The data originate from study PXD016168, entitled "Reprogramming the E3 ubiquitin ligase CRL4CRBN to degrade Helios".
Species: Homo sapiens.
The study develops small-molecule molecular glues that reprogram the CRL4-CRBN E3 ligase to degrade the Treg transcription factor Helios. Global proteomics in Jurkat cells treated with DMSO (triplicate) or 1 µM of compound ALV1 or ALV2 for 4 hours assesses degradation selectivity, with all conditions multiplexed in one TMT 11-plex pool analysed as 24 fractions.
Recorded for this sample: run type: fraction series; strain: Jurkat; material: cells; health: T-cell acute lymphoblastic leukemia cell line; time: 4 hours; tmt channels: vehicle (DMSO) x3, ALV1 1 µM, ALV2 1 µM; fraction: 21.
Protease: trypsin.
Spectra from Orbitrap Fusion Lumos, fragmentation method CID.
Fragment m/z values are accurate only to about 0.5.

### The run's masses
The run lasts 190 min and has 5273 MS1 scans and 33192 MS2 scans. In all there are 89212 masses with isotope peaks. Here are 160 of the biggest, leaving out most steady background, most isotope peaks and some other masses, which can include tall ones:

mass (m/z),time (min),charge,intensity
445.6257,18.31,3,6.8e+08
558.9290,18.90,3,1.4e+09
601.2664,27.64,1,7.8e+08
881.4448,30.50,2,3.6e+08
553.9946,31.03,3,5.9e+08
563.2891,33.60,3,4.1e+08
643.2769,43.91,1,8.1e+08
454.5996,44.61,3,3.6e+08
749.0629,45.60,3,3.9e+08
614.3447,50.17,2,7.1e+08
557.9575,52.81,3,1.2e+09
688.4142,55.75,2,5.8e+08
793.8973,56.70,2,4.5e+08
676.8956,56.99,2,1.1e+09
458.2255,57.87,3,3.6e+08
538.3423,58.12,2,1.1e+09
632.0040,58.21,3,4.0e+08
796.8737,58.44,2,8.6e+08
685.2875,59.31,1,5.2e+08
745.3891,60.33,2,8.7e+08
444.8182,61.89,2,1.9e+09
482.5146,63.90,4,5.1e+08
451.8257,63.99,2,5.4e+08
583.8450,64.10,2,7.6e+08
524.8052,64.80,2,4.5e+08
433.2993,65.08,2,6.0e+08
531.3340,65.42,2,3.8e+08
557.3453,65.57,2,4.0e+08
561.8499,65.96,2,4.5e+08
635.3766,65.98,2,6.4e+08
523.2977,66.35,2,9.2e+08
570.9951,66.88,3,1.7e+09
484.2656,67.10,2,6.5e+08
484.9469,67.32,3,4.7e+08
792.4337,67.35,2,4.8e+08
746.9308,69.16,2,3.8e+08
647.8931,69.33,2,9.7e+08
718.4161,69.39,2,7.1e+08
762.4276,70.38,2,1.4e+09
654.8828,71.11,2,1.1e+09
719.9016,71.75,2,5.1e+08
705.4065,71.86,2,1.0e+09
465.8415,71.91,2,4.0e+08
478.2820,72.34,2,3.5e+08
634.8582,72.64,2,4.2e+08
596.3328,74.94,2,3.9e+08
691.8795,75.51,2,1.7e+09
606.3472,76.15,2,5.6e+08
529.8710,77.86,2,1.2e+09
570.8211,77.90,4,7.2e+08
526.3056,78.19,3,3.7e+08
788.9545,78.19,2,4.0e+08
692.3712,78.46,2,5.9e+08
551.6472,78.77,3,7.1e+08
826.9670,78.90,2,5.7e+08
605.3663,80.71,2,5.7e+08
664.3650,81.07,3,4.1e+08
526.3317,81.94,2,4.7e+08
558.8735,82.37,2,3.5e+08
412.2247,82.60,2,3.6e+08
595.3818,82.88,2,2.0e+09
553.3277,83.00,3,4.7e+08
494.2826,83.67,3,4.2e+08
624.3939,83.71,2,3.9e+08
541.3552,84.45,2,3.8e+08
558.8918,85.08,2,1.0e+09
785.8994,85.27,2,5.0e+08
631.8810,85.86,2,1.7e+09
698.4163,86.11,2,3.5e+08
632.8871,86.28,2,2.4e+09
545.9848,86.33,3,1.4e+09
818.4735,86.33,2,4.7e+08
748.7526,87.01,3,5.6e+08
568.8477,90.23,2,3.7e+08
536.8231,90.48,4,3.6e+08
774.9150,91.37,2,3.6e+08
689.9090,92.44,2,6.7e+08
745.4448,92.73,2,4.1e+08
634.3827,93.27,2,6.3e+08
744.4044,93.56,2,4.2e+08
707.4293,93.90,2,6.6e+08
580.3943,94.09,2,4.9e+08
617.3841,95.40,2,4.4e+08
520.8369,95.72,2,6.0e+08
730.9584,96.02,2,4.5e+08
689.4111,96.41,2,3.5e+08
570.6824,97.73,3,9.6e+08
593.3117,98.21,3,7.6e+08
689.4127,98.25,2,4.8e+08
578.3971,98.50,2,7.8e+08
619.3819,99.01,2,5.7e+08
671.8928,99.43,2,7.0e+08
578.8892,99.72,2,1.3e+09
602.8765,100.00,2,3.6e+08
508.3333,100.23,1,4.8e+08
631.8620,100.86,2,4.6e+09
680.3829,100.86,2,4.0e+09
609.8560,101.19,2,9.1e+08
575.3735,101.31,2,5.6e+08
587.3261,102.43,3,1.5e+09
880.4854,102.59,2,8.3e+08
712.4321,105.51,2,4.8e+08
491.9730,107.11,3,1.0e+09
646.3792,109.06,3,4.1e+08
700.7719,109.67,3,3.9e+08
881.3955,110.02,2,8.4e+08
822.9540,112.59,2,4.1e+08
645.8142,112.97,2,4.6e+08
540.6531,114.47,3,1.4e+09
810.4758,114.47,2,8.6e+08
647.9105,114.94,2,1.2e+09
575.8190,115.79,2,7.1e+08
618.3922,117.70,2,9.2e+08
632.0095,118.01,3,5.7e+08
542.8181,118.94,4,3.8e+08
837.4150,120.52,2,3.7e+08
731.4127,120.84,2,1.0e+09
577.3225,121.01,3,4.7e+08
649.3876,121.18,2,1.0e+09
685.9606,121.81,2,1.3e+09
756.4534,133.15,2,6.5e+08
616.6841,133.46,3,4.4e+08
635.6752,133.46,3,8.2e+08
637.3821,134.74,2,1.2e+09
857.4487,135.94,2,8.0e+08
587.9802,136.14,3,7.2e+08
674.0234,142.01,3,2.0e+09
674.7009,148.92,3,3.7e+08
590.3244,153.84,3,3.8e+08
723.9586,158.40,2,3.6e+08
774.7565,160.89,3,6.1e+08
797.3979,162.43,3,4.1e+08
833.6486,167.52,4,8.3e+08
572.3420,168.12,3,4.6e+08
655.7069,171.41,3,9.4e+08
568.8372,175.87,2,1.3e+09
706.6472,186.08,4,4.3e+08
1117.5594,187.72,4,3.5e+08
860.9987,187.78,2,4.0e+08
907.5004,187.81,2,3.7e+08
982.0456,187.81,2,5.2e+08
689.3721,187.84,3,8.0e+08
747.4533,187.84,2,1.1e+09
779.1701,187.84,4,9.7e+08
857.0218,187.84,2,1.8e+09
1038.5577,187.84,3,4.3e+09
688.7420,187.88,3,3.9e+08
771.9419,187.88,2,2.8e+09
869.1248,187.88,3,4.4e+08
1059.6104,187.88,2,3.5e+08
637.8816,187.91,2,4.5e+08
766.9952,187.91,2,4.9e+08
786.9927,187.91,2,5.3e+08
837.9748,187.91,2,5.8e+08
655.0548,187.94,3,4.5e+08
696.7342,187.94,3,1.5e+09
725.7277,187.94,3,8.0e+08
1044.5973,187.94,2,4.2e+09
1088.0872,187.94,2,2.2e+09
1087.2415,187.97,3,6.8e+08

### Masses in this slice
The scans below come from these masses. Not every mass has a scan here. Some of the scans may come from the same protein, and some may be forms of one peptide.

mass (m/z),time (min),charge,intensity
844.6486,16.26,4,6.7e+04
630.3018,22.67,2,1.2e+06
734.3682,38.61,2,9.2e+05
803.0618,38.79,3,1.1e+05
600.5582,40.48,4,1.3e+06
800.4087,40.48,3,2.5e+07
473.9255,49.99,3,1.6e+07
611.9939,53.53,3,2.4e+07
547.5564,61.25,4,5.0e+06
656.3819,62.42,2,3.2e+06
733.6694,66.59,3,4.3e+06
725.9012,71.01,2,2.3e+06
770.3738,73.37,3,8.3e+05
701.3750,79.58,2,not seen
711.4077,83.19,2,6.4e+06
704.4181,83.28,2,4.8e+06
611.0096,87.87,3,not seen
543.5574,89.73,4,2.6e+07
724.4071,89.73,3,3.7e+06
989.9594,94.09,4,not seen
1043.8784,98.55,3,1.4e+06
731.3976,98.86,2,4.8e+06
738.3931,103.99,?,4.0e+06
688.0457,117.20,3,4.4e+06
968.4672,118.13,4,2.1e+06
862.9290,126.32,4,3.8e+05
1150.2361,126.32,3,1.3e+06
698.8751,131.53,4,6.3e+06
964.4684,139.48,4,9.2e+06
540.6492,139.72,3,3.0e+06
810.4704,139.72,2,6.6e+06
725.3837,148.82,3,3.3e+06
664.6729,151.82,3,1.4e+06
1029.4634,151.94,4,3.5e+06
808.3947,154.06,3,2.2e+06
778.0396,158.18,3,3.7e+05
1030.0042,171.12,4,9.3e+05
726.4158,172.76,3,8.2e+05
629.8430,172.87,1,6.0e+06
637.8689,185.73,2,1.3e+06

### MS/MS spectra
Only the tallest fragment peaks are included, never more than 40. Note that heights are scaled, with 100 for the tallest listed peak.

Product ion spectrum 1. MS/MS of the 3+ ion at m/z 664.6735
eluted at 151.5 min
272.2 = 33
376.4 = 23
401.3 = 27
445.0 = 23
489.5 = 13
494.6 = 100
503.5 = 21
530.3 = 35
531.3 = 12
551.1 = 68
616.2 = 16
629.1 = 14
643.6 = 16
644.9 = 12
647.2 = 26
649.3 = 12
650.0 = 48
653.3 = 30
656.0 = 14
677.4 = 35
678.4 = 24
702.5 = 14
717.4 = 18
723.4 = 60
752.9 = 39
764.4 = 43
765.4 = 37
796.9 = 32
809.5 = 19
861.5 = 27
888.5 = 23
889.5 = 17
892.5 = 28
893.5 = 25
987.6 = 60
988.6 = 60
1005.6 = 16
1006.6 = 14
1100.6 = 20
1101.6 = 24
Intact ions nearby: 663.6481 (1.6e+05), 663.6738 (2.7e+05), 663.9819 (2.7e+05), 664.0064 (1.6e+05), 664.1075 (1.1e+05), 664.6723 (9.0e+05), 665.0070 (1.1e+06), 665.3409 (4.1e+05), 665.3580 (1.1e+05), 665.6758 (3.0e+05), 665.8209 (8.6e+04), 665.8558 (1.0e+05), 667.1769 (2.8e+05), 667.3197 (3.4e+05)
Top candidate: [TMT6plex]-QTQDWVLQSFEEPR [99%]
Ions assigned:
y2 272.2
y3 401.3
y4 530.3
y5 677.4
y6 764.4
y7 892.5
y8 1005.6
y8++ 503.5
b4 702.5
b5 888.5
b5++ 445.0
b6 987.6
b7 1100.6
b7++ 551.1
y4 M+1 531.3

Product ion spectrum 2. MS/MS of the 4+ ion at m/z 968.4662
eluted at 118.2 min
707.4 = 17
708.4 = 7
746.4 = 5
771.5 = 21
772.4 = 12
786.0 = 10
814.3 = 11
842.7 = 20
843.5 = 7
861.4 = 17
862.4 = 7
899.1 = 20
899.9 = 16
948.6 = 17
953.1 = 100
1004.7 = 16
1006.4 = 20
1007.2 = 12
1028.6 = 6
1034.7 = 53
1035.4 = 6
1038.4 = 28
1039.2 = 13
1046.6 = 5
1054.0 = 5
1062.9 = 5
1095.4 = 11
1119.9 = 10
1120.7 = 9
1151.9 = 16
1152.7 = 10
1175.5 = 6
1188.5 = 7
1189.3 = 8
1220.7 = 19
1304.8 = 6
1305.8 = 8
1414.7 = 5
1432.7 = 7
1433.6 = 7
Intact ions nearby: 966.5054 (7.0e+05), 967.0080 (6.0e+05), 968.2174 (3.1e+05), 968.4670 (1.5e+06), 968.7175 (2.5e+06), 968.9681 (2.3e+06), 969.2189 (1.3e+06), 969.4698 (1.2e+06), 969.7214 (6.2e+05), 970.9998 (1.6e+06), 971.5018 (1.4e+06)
Top candidate: [TMT6plex]-EEEEDGQEGSIHNLPLVTSQRPFYDGPM[Oxidation]PTPR [90%]
Ions assigned:
y7 771.5
y18++ 1038.4
y20++ 1151.9
b4 746.4
b5 861.4
b7 1046.6
b8 1175.5
b13++ 842.7
b14++ 899.1
b11-H2O 1414.7
y7 M+1 772.4
b5 M+1 862.4

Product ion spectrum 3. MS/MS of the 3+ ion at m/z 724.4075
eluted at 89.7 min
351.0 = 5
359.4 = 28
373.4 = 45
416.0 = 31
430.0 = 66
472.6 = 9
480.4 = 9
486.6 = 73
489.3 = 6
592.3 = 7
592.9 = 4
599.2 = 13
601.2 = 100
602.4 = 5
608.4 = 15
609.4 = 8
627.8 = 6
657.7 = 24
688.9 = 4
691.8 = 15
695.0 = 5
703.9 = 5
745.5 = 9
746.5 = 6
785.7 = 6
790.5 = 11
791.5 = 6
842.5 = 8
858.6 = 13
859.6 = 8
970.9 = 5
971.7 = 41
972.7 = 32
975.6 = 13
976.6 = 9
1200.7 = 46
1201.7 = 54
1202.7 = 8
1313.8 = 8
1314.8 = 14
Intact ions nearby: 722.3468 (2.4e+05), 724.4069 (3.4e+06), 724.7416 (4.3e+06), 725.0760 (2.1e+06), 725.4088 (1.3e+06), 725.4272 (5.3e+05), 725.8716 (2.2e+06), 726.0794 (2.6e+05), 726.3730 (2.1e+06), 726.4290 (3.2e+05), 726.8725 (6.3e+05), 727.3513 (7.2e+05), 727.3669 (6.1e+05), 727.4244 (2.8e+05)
Top candidate: [TMT6plex]-IHQHILPQGQGMLSGIGR [99%]
Ions assigned:
y5 489.3
y6 602.4
y8 790.5
y10 975.6
y12 1200.7
y12++ 601.2
y13 1313.8
y13++ 657.7
b2 480.4
b3 608.4
b4 745.5
b4++ 373.4
b5 858.6
b5++ 430.0
b6 971.7
b6++ 486.6
b8++ 599.2
b10++ 691.8
b12++ 785.7
b16++ 970.9
b4 M+1 746.5
y8 M+1 791.5
b5 M+1 859.6
b6 M+1 972.7
y10 M+1 976.6

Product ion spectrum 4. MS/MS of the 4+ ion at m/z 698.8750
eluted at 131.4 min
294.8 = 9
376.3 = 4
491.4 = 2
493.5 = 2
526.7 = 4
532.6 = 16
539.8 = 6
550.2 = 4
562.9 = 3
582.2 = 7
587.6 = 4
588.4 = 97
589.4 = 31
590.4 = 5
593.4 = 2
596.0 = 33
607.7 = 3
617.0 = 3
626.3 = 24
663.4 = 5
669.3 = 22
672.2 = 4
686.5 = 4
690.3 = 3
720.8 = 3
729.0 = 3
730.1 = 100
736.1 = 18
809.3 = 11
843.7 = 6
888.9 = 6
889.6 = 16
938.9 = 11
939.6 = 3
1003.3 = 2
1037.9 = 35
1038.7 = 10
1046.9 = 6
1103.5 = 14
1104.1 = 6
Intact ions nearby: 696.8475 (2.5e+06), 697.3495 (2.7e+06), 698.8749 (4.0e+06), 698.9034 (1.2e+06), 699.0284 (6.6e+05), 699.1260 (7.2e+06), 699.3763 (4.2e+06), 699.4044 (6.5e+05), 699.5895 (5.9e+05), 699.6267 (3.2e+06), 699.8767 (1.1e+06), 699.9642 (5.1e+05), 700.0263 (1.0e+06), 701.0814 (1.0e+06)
Top candidate: [TMT6plex]-K[TMT6plex]GDILLDENC[Carbamidomethyl]C[Carbamidomethyl]VESLPDK[TMT6plex] [99%]
Ions assigned:
y1 376.3
y2 491.4
y3 588.4
y9++ 669.3
b1 587.6
b5++ 493.5
b9++ 729.0
b10++ 809.3
b11++ 888.9
b12++ 938.9
b13++ 1003.3
b2-H2O 626.3
b14-H2O++ or b14-NH3++ 1037.9
y17++ or b15++ 1103.5
y3 M+1 589.4

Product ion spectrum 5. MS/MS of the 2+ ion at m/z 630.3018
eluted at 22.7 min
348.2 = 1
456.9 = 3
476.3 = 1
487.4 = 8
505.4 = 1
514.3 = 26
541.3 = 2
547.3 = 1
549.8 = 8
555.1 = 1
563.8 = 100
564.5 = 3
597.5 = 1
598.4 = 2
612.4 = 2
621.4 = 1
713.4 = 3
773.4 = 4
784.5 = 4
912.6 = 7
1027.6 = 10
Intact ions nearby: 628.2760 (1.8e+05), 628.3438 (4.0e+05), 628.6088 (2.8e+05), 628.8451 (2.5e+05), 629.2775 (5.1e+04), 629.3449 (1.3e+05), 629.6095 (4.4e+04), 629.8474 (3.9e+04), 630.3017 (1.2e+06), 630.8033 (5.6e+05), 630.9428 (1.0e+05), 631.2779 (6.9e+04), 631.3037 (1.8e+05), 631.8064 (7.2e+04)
Top candidate: [TMT6plex]-GAEPEAQDVD [99%]
Ions assigned:
y3 348.2
y4 476.3
y7 773.4
b3 487.4
b5 713.4
b6 784.5
b7 912.6
b8 1027.6

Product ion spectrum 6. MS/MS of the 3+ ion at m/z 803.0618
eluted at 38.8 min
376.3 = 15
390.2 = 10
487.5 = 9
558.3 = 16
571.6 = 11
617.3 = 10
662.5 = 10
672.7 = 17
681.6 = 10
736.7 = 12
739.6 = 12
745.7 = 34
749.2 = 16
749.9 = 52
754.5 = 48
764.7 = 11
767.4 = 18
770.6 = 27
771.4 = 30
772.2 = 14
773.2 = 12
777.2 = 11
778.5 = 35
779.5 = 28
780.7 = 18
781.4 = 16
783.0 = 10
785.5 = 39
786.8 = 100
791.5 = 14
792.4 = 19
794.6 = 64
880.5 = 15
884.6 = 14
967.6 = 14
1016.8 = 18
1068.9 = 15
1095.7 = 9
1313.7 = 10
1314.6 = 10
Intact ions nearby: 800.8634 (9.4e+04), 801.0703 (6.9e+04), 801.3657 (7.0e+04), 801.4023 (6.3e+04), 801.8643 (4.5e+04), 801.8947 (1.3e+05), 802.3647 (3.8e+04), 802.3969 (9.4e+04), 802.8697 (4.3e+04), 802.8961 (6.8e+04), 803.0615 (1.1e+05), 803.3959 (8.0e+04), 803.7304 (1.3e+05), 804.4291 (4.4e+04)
Top candidate: [TMT6plex]-EEEPGLGDSGIQSTPGSGHAPR [90%]
Ions assigned:
y7 681.6
y8 778.5
b3 617.3
b5 771.4
b6 884.6
b11 1313.7
b20++ 1068.9
b11 M+1 1314.6

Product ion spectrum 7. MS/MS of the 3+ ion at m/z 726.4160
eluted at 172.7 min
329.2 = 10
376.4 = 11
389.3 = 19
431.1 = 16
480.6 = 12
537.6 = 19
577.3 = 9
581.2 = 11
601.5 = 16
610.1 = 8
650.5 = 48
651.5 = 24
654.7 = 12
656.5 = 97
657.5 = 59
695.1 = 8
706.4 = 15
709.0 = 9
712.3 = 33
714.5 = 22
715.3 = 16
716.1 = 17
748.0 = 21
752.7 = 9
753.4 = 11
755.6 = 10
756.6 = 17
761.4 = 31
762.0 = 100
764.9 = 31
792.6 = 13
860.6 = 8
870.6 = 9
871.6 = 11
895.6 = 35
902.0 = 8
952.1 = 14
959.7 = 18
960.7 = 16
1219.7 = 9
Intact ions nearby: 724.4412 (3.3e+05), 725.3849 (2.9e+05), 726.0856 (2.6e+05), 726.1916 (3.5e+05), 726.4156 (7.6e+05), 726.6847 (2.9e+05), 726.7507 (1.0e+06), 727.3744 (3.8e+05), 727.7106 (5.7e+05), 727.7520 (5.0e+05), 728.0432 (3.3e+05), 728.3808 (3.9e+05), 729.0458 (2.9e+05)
Top candidate: [TMT6plex]-HGLIPLVNSM[Oxidation]DVPGILTR [99%]
Ions assigned:
y3 389.3
y6 656.5
y7 755.6
y8 870.6
y11++ 610.1
y13++ 716.1
y14++ 764.9
b4 650.5
b6 860.6
b6++ 431.1
b7 959.7
b7++ 480.6
b8++ 537.6
b9++ 581.2
b10++ 654.7
b11++ 712.3
b12++ 761.4
b12-H2O++ 752.7
b4 M+1 651.5

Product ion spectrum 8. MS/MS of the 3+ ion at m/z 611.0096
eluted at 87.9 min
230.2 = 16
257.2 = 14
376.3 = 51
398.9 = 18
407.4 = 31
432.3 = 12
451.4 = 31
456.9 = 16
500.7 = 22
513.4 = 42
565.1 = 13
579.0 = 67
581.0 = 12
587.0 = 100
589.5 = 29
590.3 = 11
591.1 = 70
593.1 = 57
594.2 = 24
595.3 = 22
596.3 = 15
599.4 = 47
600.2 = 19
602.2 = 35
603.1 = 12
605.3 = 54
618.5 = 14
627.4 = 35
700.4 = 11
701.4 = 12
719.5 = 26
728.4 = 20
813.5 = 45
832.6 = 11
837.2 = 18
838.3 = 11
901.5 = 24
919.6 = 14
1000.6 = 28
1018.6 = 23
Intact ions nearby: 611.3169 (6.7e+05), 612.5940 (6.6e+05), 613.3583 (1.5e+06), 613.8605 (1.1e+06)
Top candidate: [TMT6plex]-SDSVTISVWNHK[TMT6plex] [99%]
Ions assigned:
y1 376.3
y2 513.4
y2++ 257.2
y3 627.4
y4 813.5
y4++ 407.4
y5++ 456.9
y10++ 700.4
b2 432.3
b4 618.5
b6 832.6
b7 919.6
b8 1018.6
b11++ 728.4
b5-H2O 701.4
b7-H2O 901.5
b7-H2O++ 451.4
b8-H2O 1000.6
b5 or b11-H2O++ 719.5
parent-H2O+++ 605.3

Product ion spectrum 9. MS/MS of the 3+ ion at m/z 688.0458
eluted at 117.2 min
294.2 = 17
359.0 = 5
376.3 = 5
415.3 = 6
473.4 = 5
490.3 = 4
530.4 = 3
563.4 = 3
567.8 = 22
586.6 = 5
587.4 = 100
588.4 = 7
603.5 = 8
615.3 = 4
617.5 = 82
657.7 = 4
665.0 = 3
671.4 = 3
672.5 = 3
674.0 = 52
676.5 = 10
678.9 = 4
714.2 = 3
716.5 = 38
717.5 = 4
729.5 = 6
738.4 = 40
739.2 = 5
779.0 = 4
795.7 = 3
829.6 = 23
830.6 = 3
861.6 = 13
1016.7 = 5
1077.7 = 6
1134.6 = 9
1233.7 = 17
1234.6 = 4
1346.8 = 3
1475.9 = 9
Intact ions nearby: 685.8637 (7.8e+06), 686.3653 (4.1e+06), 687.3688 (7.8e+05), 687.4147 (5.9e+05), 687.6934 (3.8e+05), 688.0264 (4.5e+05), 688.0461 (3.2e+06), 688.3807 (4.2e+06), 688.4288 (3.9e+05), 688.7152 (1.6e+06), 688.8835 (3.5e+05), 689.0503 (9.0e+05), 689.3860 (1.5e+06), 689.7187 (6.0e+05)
Top candidate: [TMT6plex]-GEFLGQSEGVIEPNK[TMT6plex] [99%]
Ions assigned:
y1 376.3
y2 490.3
y3 587.4
y3++ 294.2
y4 716.5
y4++ 359.0
y5 829.6
y5++ 415.3
b3 563.4
b4 676.5
b6 861.6
b8 1077.7
b9 1134.6
b9++ 567.8
b10 1233.7
b10++ 617.5
b11 1346.8
b11++ 674.0
b12 1475.9
b12++ 738.4
y2-NH3 473.4
b8-H2O++ 530.4
b11-H2O++ 665.0
b12-H2O++ 729.5
y3 M+1 588.4
y4 M+1 717.5
y5 M+1 830.6
b10 M+1 1234.6

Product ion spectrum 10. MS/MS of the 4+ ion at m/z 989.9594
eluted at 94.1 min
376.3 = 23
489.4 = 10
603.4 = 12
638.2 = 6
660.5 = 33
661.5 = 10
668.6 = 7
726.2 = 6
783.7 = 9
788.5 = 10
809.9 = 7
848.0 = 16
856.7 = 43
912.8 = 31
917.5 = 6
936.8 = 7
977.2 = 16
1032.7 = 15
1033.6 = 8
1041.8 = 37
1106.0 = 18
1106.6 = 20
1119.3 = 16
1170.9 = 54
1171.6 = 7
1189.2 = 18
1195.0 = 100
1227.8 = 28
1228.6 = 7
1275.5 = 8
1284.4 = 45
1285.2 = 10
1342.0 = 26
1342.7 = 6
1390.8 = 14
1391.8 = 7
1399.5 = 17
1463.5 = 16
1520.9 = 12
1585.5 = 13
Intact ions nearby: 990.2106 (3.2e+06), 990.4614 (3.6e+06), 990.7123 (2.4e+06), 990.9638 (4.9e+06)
Top candidate: [TMT6plex]-K[TMT6plex]FVEEEDDDEEEEEENLDDQDEQGNLK[TMT6plex] [99%]
Ions assigned:
y1 376.3
y2 489.4
y3 603.4
y4 660.5
y5 788.5
y6 917.5
y7 1032.7
y9++ 638.2
y10 1390.8
b7++ 668.6
b8++ 726.2
b9++ 783.7
b10++ 848.0
b11++ 912.8
b12++ 977.2
b13++ 1041.8
b14++ 1106.0
b15++ 1170.9
b16++ 1227.8
b17++ 1284.4
b18++ 1342.0
b19++ 1399.5
b20++ 1463.5
b21++ 1520.9
b22++ 1585.5
y4 M+1 661.5
y7 M+1 1033.6
y10 M+1 1391.8

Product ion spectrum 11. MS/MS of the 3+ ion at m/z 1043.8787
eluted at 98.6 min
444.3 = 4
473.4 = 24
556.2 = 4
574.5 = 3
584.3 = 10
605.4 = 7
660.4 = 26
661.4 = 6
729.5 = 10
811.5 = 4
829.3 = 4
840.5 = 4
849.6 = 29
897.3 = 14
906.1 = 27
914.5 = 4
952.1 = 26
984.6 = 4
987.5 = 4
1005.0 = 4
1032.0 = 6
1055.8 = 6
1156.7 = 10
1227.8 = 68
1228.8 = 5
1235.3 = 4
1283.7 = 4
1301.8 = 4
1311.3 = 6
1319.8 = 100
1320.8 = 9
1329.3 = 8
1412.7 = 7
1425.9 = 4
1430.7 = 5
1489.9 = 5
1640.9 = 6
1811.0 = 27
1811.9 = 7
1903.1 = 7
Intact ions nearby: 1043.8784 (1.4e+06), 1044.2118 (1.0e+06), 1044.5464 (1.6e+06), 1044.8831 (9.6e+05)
Top candidate: [TMT6plex]-TLSPTPASATAPTSQGIPTSDEESTPK[TMT6plex] [99%]
Ions assigned:
y2 473.4
y3 574.5
y10 1319.8
y10++ 660.4
y12 1489.9
y16 1903.1
y16++ 952.1
y17++ 987.5
b2 444.3
b5 729.5
b8 984.6
b9 1055.8
b10 1156.7
b11 1227.8
b13 1425.9
b15 1640.9
b16++ 849.6
b17 1811.0
b17++ 906.1
b19++ 1005.0
b23++ 1235.3
b25++ 1329.3
y10-H2O 1301.8
b16-H2O++ 840.5
b17-H2O++ or b7 897.3
b11 M+1 1228.8
y10 M+1 1320.8
b17 M+1 1811.9

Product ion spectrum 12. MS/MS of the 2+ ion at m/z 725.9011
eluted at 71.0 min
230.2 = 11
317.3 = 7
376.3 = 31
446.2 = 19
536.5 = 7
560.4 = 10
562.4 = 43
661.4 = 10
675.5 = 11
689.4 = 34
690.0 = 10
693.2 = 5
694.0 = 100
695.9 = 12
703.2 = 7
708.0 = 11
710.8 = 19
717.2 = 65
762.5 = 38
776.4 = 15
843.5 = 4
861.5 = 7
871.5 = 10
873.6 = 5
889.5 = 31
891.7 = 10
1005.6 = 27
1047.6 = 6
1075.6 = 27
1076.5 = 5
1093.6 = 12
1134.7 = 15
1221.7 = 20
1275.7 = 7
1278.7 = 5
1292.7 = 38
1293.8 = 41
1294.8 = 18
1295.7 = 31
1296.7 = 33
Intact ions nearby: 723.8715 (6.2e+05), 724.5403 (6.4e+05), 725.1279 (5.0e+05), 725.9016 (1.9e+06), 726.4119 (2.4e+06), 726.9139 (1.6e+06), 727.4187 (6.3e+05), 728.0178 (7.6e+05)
Top candidate: [TMT6plex]-SENESLWK[TMT6plex] [99%]
Ions assigned:
y1 376.3
y2 562.4
y3 675.5
y4 762.5
y5 891.7
y6 1005.6
y7 1134.7
b1 317.3
b2 446.2
b3 560.4
b4 689.4
b5 776.4
b6 889.5
b7 1075.6
y5-H2O 873.6
b6-H2O 871.5
a4 661.4
a6 861.5
a7 1047.6
parent-H2O++ 717.2
b7 M+1 1076.5

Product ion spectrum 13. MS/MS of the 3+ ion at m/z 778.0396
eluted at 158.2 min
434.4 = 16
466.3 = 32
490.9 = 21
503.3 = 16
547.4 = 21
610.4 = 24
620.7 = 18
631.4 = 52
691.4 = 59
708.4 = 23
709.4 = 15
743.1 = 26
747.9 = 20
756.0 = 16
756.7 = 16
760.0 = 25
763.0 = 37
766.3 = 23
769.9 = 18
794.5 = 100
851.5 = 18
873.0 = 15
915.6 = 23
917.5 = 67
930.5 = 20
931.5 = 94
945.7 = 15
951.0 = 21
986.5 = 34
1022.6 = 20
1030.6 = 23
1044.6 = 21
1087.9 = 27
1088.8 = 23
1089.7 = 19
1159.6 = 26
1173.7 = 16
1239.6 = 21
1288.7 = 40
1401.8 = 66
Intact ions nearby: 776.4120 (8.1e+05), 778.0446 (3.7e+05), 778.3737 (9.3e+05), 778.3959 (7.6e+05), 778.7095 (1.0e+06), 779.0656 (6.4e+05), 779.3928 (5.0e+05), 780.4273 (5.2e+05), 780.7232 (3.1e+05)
Top candidate: [TMT6plex]-DWC[Carbamidomethyl]PELEELHYQAAWR [99%]
Ions assigned:
y4 503.3
y5 631.4
y6 794.5
y7 931.5
y7++ 466.3
y8 1044.6
y9 1173.7
y11++ 708.4
b3 691.4
b5 917.5
b6 1030.6
b7 1159.6
b8 1288.7
b9 1401.8
b10++ 769.9
b11++ 851.5
b12++ 915.6
b13++ 951.0
b14++ 986.5

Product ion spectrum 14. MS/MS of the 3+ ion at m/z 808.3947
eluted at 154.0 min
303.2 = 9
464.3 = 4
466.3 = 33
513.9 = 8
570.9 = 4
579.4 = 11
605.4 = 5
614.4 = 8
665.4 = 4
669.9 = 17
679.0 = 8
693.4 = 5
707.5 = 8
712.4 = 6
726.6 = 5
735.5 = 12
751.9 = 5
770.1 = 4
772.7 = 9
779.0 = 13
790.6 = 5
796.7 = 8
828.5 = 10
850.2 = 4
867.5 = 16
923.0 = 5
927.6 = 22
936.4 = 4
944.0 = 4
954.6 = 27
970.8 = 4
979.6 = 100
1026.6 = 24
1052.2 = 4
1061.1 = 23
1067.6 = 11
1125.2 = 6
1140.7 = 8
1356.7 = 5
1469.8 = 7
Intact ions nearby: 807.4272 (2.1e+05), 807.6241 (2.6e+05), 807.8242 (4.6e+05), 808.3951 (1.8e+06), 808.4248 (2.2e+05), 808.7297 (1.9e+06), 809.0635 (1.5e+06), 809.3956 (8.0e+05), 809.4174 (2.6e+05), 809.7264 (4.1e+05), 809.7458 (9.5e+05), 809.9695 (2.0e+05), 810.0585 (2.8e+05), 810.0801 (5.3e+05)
Top candidate: [TMT6plex]-C[Carbamidomethyl]QFYVVNSELSC[Carbamidomethyl]QLYQR [99%]
Ions assigned:
y2 303.2
y3 466.3
y4 579.4
y5 707.5
y6 867.5
y7 954.6
y8 1067.6
b3 665.4
b4 828.5
b5 927.6
b5++ 464.3
b6 1026.6
b6++ 513.9
b7 1140.7
b7++ 570.9
b8++ 614.4
b9 1356.7
b9++ 679.0
b10 1469.8
b10++ 735.5
b11++ 779.0
b13++ 923.0
b14++ 979.6
b15++ 1061.1
b16++ 1125.2
b8-H2O++ 605.4
b9-H2O++ 669.9
b10-H2O++ 726.6
b11-H2O++ 770.1
b12-H2O++ 850.2
b14-H2O++ 970.8
b15-H2O++ 1052.2

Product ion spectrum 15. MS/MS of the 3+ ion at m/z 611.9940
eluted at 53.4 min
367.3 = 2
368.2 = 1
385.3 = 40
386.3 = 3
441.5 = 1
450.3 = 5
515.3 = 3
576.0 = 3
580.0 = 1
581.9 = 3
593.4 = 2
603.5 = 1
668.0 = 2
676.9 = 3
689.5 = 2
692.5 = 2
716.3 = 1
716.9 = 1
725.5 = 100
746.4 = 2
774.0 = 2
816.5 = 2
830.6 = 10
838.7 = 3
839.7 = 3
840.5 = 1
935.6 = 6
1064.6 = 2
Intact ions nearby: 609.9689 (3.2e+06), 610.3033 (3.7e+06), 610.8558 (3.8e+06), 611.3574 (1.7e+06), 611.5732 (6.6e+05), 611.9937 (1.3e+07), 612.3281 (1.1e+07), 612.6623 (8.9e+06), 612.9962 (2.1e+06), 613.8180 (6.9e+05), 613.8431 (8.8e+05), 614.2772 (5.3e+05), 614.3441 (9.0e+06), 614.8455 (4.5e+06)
Top candidate: [TMT6plex]-ISYVQDENRDPIR [99%]
Ions assigned:
y3 385.3
y7++ 450.3
b3 593.4
b4 692.5
b6 935.6
b7 1064.6
b10++ 725.5
b12++ 830.6
y3 M+1 386.3

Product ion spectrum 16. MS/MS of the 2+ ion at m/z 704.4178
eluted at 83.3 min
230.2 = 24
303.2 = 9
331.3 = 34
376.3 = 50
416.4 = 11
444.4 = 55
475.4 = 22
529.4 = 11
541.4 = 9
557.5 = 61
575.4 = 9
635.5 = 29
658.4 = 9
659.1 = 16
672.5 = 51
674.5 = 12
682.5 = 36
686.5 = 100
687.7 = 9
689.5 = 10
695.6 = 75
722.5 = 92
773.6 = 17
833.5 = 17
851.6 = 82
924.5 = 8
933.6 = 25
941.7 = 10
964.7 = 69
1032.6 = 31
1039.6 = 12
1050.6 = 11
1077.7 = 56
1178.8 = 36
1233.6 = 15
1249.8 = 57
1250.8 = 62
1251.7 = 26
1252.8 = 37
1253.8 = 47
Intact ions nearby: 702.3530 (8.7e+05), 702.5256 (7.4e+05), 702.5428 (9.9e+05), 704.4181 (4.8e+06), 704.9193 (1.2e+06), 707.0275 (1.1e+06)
Top candidate: [TMT6plex]-TLLESC[Carbamidomethyl]VK[TMT6plex] [99%]
Ions assigned:
y1 376.3
y2 475.4
y3 635.5
y4 722.5
y5 851.6
y6 964.7
y7 1077.7
b1 331.3
b2 444.4
b3 557.5
b4 686.5
b5 773.6
b6 933.6
b7 1032.6
y5-H2O 833.5
a1 303.2
a2 416.4
a3 529.4
parent-H2O++ 695.6
b4 M+1 687.7

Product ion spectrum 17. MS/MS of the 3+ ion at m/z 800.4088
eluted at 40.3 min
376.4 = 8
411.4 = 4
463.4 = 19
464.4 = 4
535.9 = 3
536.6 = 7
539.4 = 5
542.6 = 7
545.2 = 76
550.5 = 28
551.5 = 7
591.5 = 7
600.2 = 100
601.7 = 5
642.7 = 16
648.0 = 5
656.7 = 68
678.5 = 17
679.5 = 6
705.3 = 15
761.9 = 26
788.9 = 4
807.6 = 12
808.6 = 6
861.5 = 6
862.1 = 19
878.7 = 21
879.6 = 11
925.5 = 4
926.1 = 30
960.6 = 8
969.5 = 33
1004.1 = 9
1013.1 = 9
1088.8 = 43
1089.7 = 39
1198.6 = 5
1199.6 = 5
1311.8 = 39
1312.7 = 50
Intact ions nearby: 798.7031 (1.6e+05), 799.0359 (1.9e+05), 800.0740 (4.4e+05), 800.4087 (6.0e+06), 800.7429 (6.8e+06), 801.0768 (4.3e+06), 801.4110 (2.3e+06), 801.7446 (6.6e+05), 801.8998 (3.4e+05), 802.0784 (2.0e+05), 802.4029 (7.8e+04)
Top candidate: [TMT6plex]-HEEQSNEDIPIAEQSSK[TMT6plex] [99%]
Ions assigned:
y1 376.4
y2 463.4
y3 550.5
y4 678.5
y5 807.6
y6 878.7
y8 1088.8
y8++ 545.2
y9++ 601.7
b7++ 542.6
b8 1198.6
b8++ 600.2
b9 1311.8
b9++ 656.7
b10++ 705.3
b11++ 761.9
b14++ 925.5
y8-H2O++ 535.9
y2 M+1 464.4
y3 M+1 551.5
y4 M+1 679.5
y5 M+1 808.6
y6 M+1 879.6

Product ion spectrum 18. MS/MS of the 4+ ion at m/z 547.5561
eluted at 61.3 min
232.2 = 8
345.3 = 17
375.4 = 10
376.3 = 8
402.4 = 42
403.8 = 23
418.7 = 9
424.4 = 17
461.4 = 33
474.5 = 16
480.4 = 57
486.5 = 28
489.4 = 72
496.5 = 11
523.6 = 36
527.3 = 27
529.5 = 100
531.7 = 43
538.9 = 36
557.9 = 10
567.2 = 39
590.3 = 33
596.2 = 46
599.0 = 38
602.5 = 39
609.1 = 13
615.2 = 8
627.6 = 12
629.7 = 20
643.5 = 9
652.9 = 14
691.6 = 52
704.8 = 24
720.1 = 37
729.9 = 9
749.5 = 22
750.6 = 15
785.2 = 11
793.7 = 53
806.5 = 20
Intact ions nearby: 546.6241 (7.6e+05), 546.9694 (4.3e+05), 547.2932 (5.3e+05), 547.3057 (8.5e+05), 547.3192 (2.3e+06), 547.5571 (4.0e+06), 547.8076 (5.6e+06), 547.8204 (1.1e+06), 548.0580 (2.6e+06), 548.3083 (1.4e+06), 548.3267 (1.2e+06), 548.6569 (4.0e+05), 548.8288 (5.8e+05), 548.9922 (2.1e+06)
Relative to scan 3, the neutral mass is about 15.99 Da heavier. The peaks in common include that scan's b2, b6++, b8++, b10++, y5 and y6. Moved by the same mass, divided by the ion's charge: that scan's b12++ to 793.7, y8 to 806.5, y12++ to 609.1.
Top candidate: [TMT6plex]-IHQHILPQGQGM[Oxidation]LSGIGR [99%]
Ions assigned:
y2 232.2
y3 345.3
y4 402.4
y5 489.4
y6 602.5
y7 749.5
y7++ 375.4
y8 806.5
y8++ 403.8
y10++ 496.5
y12++ 609.1
b2 480.4
b6++ 486.5
b8++ 599.0
b9++ 627.6
b9+++ 418.7
b10++ 691.6
b10+++ 461.4
b11++ 720.1
b12++ 793.7
b12+++ 529.5
b13+++ 567.2
b14+++ 596.2
b16+++ 652.9

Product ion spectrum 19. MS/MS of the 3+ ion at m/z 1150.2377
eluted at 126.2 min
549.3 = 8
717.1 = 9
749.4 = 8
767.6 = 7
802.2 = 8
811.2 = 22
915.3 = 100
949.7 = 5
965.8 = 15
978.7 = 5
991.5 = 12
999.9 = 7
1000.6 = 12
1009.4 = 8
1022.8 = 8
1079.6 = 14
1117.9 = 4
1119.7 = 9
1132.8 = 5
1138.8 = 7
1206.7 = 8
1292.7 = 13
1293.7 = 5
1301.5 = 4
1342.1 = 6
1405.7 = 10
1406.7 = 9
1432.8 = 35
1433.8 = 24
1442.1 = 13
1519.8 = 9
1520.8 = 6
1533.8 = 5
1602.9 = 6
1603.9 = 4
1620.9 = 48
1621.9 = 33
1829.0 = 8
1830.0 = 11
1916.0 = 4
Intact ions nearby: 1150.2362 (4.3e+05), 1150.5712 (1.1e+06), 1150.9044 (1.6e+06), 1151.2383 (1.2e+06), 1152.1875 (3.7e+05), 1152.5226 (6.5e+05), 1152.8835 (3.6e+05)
Top candidate: [TMT6plex]-AEFPSSGSNSVLNTPPTTPESPSSVTVTEGSR [90%]
Ions assigned:
y5 549.3
y7 749.4
y11 1119.7
y12 1206.7
y14 1432.8
y14++ 717.1
y15 1533.8
y15++ 767.6
y18 1829.0
y18++ 915.3
y19++ 965.8
y20++ 1022.8
b11 1292.7
b12 1405.7
b13 1519.8
b14 1620.9
b14++ 811.2
b17 1916.0
b14-H2O 1602.9
b17-H2O++ 949.7
b18-H2O++ 999.9
b11 M+1 1293.7
b12 M+1 1406.7
y14 M+1 1433.8
b13 M+1 1520.8
b14 M+1 1621.9

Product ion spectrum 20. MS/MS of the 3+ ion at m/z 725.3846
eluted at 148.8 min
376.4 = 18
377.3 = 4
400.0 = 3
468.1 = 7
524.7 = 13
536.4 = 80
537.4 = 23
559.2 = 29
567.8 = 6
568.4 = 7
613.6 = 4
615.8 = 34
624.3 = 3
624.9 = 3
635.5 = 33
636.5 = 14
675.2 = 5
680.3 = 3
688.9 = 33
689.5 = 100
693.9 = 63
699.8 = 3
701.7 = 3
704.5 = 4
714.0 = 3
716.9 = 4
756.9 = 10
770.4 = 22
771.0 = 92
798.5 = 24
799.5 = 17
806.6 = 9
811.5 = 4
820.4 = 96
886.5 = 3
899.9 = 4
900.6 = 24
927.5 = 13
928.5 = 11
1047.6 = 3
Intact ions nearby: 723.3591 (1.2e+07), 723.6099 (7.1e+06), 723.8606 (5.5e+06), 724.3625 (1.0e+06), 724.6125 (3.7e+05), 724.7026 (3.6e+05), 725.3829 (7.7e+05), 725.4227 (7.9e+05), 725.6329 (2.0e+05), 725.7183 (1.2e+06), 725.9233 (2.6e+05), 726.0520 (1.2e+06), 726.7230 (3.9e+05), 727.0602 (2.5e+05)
Top candidate: [TMT6plex]-QHFYELSLEYVC[Carbamidomethyl]K[TMT6plex] [99%]
Ions assigned:
y1 376.4
y2 536.4
y3 635.5
y4 798.5
y4++ 400.0
y5 927.5
b6 1047.6
b6++ 524.7
b7++ 567.8
b9++ 688.9
b10++ 770.4
b7-H2O++ or b7-NH3++ 559.2
y1 M+1 377.3
y2 M+1 537.4
y3 M+1 636.5

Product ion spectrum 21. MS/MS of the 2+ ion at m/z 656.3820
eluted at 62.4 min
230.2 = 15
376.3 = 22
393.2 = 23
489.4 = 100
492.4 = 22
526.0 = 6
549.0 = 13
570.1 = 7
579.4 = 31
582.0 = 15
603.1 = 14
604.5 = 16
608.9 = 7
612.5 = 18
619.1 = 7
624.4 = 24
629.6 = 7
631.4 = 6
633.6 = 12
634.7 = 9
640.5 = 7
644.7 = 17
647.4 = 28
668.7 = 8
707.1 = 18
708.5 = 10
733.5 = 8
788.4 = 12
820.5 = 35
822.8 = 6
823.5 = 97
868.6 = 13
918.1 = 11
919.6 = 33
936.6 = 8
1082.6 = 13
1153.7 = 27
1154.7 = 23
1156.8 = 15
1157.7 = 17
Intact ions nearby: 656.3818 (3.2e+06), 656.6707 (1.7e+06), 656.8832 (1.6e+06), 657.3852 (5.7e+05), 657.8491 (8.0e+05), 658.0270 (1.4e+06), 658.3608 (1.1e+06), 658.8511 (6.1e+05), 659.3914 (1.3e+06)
Top candidate: [TMT6plex]-YVSEDLK[TMT6plex] [99%]
Ions assigned:
y1 376.3
y2 489.4
y3 604.5
y4 733.5
y5 820.5
y6 919.6
b1 393.2
b2 492.4
b3 579.4
b4 708.5
b5 823.5
b6 936.6
parent-H2O++ 647.4

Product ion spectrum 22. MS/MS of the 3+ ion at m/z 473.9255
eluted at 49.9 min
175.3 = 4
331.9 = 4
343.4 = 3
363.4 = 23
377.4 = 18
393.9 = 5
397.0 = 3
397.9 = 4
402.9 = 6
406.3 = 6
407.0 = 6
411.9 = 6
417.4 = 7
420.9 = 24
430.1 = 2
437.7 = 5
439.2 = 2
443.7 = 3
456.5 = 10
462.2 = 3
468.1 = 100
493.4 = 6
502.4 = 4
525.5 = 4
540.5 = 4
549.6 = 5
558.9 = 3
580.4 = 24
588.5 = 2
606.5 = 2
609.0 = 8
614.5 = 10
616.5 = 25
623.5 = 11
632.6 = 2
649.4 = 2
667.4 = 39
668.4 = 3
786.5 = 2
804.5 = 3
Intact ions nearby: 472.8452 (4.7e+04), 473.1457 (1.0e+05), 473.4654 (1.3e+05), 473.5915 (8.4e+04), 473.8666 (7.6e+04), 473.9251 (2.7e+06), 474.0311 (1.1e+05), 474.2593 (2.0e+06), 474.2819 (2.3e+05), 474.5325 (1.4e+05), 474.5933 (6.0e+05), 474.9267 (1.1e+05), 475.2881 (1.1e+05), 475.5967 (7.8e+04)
Top candidate: [TMT6plex]-IIC[Carbamidomethyl]HSYLER [99%]
Ions assigned:
y1 175.3
y3 417.4
y4 580.4
y5 667.4
y6 804.5
y6++ 402.9
b1 343.4
b2 456.5
b3 616.5
b4++ 377.4
b5++ 420.9
b6++ 502.4
b7++ 558.9
b8++ 623.5
y5-H2O 649.4
y6-H2O 786.5
b8-H2O++ 614.5
a3 588.5
parent-H2O+++ 468.1
y5 M+1 668.4

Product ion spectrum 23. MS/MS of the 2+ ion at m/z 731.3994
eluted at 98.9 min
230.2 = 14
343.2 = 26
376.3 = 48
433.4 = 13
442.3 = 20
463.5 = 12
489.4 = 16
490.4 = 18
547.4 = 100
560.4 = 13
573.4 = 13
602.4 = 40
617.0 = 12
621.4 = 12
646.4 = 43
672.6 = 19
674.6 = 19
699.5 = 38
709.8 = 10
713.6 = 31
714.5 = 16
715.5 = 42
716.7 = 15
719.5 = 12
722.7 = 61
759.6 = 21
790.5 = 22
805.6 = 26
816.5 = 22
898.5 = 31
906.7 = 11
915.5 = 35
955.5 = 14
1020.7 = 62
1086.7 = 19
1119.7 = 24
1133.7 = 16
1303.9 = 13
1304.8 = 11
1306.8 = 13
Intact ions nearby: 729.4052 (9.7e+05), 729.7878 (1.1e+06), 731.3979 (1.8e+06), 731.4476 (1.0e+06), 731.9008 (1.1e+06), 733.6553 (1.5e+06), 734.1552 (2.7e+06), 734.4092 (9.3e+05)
Top candidate: NDIVNM[Oxidation]LVGNK[TMT6plex] [99%]
Ions assigned:
y1 376.3
y2 490.4
y3 547.4
y4 646.4
y5 759.6
y6 906.7
y7 1020.7
y8 1119.7
y8++ 560.4
y9++ 617.0
y10++ 674.6
b2 230.2
b3 343.2
b4 442.3
b7 816.5
b8 915.5
b10 1086.7
b8-NH3 898.5
b9-NH3 955.5
parent-H2O++ 722.7

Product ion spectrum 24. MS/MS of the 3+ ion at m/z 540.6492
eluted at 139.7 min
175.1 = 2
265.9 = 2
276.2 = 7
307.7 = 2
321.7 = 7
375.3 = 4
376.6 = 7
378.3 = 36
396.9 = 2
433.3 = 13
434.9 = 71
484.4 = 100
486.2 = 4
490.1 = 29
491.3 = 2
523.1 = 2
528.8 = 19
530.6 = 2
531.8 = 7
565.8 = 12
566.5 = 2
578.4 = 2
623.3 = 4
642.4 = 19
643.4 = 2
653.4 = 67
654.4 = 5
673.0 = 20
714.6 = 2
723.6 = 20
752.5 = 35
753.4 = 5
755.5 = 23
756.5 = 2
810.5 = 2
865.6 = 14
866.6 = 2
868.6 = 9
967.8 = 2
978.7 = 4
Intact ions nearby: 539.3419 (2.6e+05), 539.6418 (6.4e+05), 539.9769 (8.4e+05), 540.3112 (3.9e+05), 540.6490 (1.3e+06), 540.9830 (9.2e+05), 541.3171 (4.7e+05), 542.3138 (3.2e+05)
Top candidate: [TMT6plex]-GAQGVILVYDVTR [99%]
Ions assigned:
y1 175.1
y2 276.2
y3 375.3
y5 653.4
y6 752.5
y7 865.6
y7++ 433.3
y8 978.7
b3 486.2
b5 642.4
b5++ 321.7
b6 755.5
b6++ 378.3
b7 868.6
b7++ 434.9
b8 967.8
b8++ 484.4
b9++ 565.8
b11++ 673.0
b12++ 723.6
y8++ or y4 490.1
b5 M+1 643.4
y5 M+1 654.4
y6 M+1 753.4
b6 M+1 756.5
y7 M+1 866.6

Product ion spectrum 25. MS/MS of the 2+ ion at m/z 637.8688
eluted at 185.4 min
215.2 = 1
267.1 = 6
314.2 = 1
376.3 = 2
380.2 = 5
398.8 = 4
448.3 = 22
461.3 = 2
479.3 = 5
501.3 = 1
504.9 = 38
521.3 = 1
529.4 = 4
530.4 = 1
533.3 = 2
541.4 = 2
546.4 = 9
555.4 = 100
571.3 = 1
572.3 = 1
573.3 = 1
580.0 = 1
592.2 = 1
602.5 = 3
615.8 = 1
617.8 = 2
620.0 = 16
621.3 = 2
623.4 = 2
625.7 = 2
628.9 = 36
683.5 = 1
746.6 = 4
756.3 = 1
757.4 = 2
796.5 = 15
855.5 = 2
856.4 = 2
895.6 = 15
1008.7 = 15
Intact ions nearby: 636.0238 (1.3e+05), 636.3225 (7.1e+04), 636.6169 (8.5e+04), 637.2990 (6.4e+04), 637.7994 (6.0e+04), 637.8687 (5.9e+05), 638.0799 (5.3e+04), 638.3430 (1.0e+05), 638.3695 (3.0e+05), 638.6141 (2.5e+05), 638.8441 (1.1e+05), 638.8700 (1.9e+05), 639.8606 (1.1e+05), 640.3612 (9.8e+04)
Top candidate: [TMT6plex]-ANNPGIVLTF [99%]
Ions assigned:
y2 267.1
y3 380.2
y4 479.3
y7 746.6
b3 529.4
b5 683.5
b6 796.5
b7 895.6
b8 1008.7
y4-H2O 461.3
parent-H2O++ 628.9
b3 M+1 530.4

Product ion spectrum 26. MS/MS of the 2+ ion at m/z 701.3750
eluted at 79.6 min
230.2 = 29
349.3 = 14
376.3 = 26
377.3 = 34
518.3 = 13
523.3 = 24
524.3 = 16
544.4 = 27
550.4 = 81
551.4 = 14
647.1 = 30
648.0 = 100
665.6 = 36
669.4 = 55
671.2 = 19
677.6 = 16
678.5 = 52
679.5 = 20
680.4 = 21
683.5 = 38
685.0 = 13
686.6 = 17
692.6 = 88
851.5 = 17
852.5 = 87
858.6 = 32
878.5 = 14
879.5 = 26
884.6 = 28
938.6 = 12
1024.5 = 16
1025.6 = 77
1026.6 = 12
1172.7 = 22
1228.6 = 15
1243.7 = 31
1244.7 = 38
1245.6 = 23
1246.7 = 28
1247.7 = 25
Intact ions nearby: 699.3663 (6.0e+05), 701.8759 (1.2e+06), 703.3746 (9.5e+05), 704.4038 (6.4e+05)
Top candidate: [TMT6plex]-FSSWDSSK[TMT6plex] [99%]
Ions assigned:
y1 376.3
y3 550.4
y4 665.6
y5 851.5
y6 938.6
y7 1025.6
b1 377.3
b3 551.4
b5 852.5
a1 349.3
a3 523.3
parent-H2O++ 692.6
y7 M+1 1026.6

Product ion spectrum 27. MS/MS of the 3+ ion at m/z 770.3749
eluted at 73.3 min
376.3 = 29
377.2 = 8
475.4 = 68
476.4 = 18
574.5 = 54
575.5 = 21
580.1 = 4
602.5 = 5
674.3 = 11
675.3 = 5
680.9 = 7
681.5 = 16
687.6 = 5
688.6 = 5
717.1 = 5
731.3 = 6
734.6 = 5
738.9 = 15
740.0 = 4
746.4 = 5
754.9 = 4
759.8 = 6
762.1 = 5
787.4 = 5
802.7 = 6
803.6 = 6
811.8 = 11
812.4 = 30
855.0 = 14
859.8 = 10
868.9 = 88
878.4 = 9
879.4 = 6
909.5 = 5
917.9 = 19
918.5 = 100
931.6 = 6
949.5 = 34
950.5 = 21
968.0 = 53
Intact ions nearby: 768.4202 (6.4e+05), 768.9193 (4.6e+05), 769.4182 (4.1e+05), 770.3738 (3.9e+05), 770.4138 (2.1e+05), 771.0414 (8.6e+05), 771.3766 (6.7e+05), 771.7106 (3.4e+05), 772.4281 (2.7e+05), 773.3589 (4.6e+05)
Top candidate: [TMT6plex]-NEEEM[Oxidation]APDGC[Carbamidomethyl]EDIVVK[TMT6plex] [99%]
Ions assigned:
y1 376.3
y2 475.4
y3 574.5
y4 687.6
b3 602.5
b4 731.3
b5 878.4
b6 949.5
b12++ 811.8
b14++ 917.9
y1 M+1 377.2
y2 M+1 476.4
y3 M+1 575.5
b5 M+1 879.4
b6 M+1 950.5

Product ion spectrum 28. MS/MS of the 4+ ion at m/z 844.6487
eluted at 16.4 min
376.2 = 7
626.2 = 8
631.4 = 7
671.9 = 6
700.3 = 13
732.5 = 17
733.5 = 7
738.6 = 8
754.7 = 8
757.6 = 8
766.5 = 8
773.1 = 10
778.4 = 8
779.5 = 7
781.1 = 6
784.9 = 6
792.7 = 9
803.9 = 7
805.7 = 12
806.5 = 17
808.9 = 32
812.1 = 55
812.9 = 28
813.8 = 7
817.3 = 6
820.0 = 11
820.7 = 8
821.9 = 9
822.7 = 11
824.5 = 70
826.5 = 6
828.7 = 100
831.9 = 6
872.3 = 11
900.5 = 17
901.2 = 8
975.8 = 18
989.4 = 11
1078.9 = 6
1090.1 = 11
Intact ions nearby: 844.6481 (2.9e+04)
Top candidate: unassigned

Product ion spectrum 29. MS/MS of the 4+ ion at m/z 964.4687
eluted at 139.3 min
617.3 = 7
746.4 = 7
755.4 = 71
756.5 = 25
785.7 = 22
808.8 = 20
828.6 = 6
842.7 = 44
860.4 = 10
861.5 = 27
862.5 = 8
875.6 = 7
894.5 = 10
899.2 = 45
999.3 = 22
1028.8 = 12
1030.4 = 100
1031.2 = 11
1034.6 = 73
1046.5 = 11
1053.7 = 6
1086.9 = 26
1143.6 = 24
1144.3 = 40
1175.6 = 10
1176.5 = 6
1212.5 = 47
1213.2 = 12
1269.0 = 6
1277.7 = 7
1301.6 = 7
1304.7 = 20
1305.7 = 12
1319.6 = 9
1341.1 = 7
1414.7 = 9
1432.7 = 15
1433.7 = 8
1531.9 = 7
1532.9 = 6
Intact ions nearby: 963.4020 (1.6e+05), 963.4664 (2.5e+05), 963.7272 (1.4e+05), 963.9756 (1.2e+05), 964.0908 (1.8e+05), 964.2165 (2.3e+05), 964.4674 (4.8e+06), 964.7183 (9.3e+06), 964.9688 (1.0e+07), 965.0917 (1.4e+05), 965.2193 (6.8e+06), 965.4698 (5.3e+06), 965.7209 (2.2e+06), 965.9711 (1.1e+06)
Relative to scan 2, this peptide measures about 15.99 Da lighter. Recurring here: scan 2's b4, b5, b7, b8, b13++ and b14++. Shifted by that mass, divided by the ion's charge: scan 2's y7 to 755.4, y18++ to 1030.4, y20++ to 1143.6.
Top candidate: [TMT6plex]-EEEEDGQEGSIHNLPLVTSQRPFYDGPMPTPR [90%]
Ions assigned:
y7 755.4
y11 1277.7
y15++ 875.6
y18++ 1030.4
y19++ 1086.9
y20++ 1143.6
y21++ 1212.5
y21+++ 808.8
y22++ 1269.0
y24++ 1341.1
y24+++ 894.5
y27+++ 999.3
b3 617.3
b4 746.4
b5 861.5
b7 1046.5
b8 1175.6
b10 1319.6
b11 1432.7
b12++ 785.7
b13++ 842.7
b14++ 899.2
b17++ 1053.7
b21+++ 860.4
b25+++ 1034.6
b10-H2O 1301.6
b11-H2O 1414.7
y7 M+1 756.5
b5 M+1 862.5
b8 M+1 1176.5

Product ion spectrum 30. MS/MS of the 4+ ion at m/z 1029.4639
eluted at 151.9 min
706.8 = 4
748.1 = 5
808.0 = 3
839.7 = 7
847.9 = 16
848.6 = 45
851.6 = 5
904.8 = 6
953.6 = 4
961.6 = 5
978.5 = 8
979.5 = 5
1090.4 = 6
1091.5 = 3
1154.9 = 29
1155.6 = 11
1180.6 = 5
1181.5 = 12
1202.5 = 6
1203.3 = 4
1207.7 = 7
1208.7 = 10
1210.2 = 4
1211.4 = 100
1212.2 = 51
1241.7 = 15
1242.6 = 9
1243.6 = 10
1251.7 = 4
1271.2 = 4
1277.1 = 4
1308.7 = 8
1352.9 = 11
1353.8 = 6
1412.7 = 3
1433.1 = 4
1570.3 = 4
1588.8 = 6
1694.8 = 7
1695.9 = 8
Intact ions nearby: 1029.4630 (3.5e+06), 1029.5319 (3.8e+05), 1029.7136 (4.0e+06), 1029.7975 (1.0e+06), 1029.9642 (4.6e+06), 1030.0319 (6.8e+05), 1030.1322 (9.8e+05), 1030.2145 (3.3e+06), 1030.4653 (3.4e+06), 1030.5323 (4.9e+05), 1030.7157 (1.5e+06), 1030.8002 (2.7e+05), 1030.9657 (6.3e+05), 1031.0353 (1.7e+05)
Top candidate: [TMT6plex]-GAEPEAQDVDPRPEAEEEELPWC[Carbamidomethyl]C[Carbamidomethyl]IC[Carbamidomethyl]NEDATLR [90%]
Ions assigned:
y8 978.5
y10 1251.7
y13 1694.8
y13++ 847.9
y32+++ 1277.1
b10 1241.7
b12++ 748.1
b19++ 1154.9
b20++ 1211.4
b22++ 1352.9
y8 M+1 979.5
b10 M+1 1242.6
y13 M+1 1695.9

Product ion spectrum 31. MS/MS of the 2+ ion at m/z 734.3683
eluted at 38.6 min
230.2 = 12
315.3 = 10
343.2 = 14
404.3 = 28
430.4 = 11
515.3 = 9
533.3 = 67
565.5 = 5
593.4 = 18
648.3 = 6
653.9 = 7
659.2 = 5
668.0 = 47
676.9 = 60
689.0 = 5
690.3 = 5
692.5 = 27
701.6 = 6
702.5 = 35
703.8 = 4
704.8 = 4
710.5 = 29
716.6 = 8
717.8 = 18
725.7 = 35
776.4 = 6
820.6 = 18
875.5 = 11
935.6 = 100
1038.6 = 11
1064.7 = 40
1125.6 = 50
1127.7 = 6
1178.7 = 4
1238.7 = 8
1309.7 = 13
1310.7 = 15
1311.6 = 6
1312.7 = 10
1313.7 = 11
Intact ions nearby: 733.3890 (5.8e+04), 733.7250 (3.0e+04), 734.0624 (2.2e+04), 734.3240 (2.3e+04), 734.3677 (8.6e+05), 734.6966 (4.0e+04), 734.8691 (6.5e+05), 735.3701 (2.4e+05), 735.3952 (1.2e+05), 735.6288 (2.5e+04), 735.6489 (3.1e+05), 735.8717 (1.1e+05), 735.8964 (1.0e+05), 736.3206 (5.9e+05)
Against scan 15, the neutral mass is about 366.24 Da lighter. The peaks in common include scan 15's b3, b4, b6 and b7.
Top candidate: [TMT6plex]-ISYVQDENRD [99%]
Ions assigned:
y3 404.3
y4 533.3
y5 648.3
y6 776.4
y7 875.5
y8 1038.6
y9 1125.6
b1 343.2
b2 430.4
b3 593.4
b4 692.5
b5 820.6
b6 935.6
b7 1064.7
b8 1178.7
b9++ 668.0
y4-H2O 515.3
a1 315.3
a3 565.5
parent-H2O++ 725.7

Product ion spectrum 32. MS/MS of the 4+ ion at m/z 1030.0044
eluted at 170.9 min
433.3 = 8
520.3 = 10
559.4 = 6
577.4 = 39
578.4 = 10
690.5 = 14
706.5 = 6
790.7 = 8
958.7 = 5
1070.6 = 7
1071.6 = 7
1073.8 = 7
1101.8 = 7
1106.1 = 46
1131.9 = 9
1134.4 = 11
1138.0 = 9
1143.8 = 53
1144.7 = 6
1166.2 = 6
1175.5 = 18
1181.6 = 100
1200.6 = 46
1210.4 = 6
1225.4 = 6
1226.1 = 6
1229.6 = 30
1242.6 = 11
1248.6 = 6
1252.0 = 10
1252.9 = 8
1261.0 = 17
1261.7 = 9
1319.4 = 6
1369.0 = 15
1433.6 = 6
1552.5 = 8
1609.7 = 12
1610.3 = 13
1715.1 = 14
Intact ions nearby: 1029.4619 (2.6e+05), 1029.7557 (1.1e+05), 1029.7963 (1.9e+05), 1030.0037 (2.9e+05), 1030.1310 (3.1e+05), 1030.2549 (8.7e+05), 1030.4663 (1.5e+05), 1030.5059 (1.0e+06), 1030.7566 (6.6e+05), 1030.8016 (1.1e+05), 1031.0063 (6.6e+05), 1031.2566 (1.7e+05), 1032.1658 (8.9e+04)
Top candidate: HSTPIGISNYPESTIATSDVMSESMVETHDPILGSGK[TMT6plex] [90%]
Ions assigned:
y2 433.3
y3 520.3
y4 577.4
y5 690.5
y16++ 958.7
y18++ 1073.8
y21++ 1225.4
y22++ 1261.0
b7 706.5
b10 1070.6
b21++ 1101.8
b30++ 1609.7
y4-H2O 559.4
y22-H2O++ or y22-NH3++ 1252.0
y4 M+1 578.4

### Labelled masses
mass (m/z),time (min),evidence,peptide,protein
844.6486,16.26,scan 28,unknown,-
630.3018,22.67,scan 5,[TMT6plex]-GAEPEAQDVD,ZFYVE19
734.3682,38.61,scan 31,[TMT6plex]-ISYVQDENRD,INCENP
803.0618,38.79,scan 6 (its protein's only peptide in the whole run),[TMT6plex]-EEEPGLGDSGIQSTPGSGHAPR,ZDHHC5 (rests on one peptide)
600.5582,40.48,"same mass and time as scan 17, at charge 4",[TMT6plex]-HEEQSNEDIPIAEQSSK[TMT6plex],TP53BP1
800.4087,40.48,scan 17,[TMT6plex]-HEEQSNEDIPIAEQSSK[TMT6plex],TP53BP1
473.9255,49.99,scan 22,[TMT6plex]-IIC[Carbamidomethyl]HSYLER,INCENP
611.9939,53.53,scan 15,[TMT6plex]-ISYVQDENRDPIR,INCENP
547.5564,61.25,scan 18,[TMT6plex]-IHQHILPQGQGM[Oxidation]LSGIGR,NUP133
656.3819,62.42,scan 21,[TMT6plex]-YVSEDLK[TMT6plex],SWAP70
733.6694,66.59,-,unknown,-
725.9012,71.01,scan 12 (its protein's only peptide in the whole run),[TMT6plex]-SENESLWK[TMT6plex],HSF2 (rests on one peptide)
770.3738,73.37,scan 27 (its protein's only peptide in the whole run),[TMT6plex]-NEEEM[Oxidation]APDGC[Carbamidomethyl]EDIVVK[TMT6plex],MAP9 (rests on one peptide)
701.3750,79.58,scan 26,[TMT6plex]-FSSWDSSK[TMT6plex],WDHD1
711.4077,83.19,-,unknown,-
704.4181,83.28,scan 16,[TMT6plex]-TLLESC[Carbamidomethyl]VK[TMT6plex],URB1
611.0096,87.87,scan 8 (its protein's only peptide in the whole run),[TMT6plex]-SDSVTISVWNHK[TMT6plex],SMURF2 (rests on one peptide)
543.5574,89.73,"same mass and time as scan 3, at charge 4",[TMT6plex]-IHQHILPQGQGMLSGIGR,NUP133
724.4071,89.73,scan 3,[TMT6plex]-IHQHILPQGQGMLSGIGR,NUP133
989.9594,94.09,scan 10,[TMT6plex]-K[TMT6plex]FVEEEDDDEEEEEENLDDQDEQGNLK[TMT6plex],SUPT6H
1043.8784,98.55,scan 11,[TMT6plex]-TLSPTPASATAPTSQGIPTSDEESTPK[TMT6plex],INCENP
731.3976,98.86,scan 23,NDIVNM[Oxidation]LVGNK[TMT6plex],RAB18
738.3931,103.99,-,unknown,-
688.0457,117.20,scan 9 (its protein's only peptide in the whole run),[TMT6plex]-GEFLGQSEGVIEPNK[TMT6plex],BLZF1 (rests on one peptide)
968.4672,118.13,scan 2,[TMT6plex]-EEEEDGQEGSIHNLPLVTSQRPFYDGPM[Oxidation]PTPR,WDHD1
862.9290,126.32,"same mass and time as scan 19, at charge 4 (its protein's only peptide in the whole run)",[TMT6plex]-AEFPSSGSNSVLNTPPTTPESPSSVTVTEGSR,ARID4B (rests on one peptide)
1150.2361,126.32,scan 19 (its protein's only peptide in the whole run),[TMT6plex]-AEFPSSGSNSVLNTPPTTPESPSSVTVTEGSR,ARID4B (rests on one peptide)
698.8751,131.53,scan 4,[TMT6plex]-K[TMT6plex]GDILLDENC[Carbamidomethyl]C[Carbamidomethyl]VESLPDK[TMT6plex],SWAP70
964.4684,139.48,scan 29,[TMT6plex]-EEEEDGQEGSIHNLPLVTSQRPFYDGPMPTPR,WDHD1
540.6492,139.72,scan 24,[TMT6plex]-GAQGVILVYDVTR,RAB18
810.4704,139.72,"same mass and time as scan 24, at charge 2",[TMT6plex]-GAQGVILVYDVTR,RAB18
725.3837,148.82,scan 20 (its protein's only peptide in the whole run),[TMT6plex]-QHFYELSLEYVC[Carbamidomethyl]K[TMT6plex],ARHGAP10 (rests on one peptide)
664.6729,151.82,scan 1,[TMT6plex]-QTQDWVLQSFEEPR,CGN
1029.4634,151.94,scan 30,[TMT6plex]-GAEPEAQDVDPRPEAEEEELPWC[Carbamidomethyl]C[Carbamidomethyl]IC[Carbamidomethyl]NEDATLR,ZFYVE19
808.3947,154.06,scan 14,[TMT6plex]-C[Carbamidomethyl]QFYVVNSELSC[Carbamidomethyl]QLYQR,TYMS
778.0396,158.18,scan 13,[TMT6plex]-DWC[Carbamidomethyl]PELEELHYQAAWR,ATM
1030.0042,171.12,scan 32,HSTPIGISNYPESTIATSDVMSESMVETHDPILGSGK[TMT6plex],TP53BP1
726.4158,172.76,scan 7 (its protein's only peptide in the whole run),[TMT6plex]-HGLIPLVNSM[Oxidation]DVPGILTR,QRSL1 (rests on one peptide)
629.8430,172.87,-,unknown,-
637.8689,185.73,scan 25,[TMT6plex]-ANNPGIVLTF,DDX56

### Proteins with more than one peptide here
- Scans 2, 26 and 29: 2 peptides of WD repeat and HMG-box DNA-binding protein 1 (WDHD1, O75717). These scans cover residues 398-429 and 516-523 of its 1129 residues.
- Scans 4 and 21: 2 peptides of Switch-associated protein 70 (SWAP70, Q9UH65). These scans cover residues 242-248 and 251-268 of its 585 residues.
- Scans 5 and 30: 2 peptides of Abscission/NoCut checkpoint regulator (ZFYVE19, Q96K21). These scans cover residues 399-431 of its 471 residues.
- Scans 11, 15, 22 and 31: 4 peptides of Inner centromere protein (INCENP, Q9NQS7). These scans cover residues 71-83, 195-221 and 353-361 of its 918 residues.
- Scans 17 and 32: 2 peptides of TP53-binding protein 1 (TP53BP1, Q12888). These scans cover residues 218-234 and 936-972 of its 1972 residues.
- Scans 23 and 24: 2 peptides of Ras-related protein Rab-18 (RAB18, Q9NP72). These scans cover residues 80-92 and 113-123 of its 206 residues.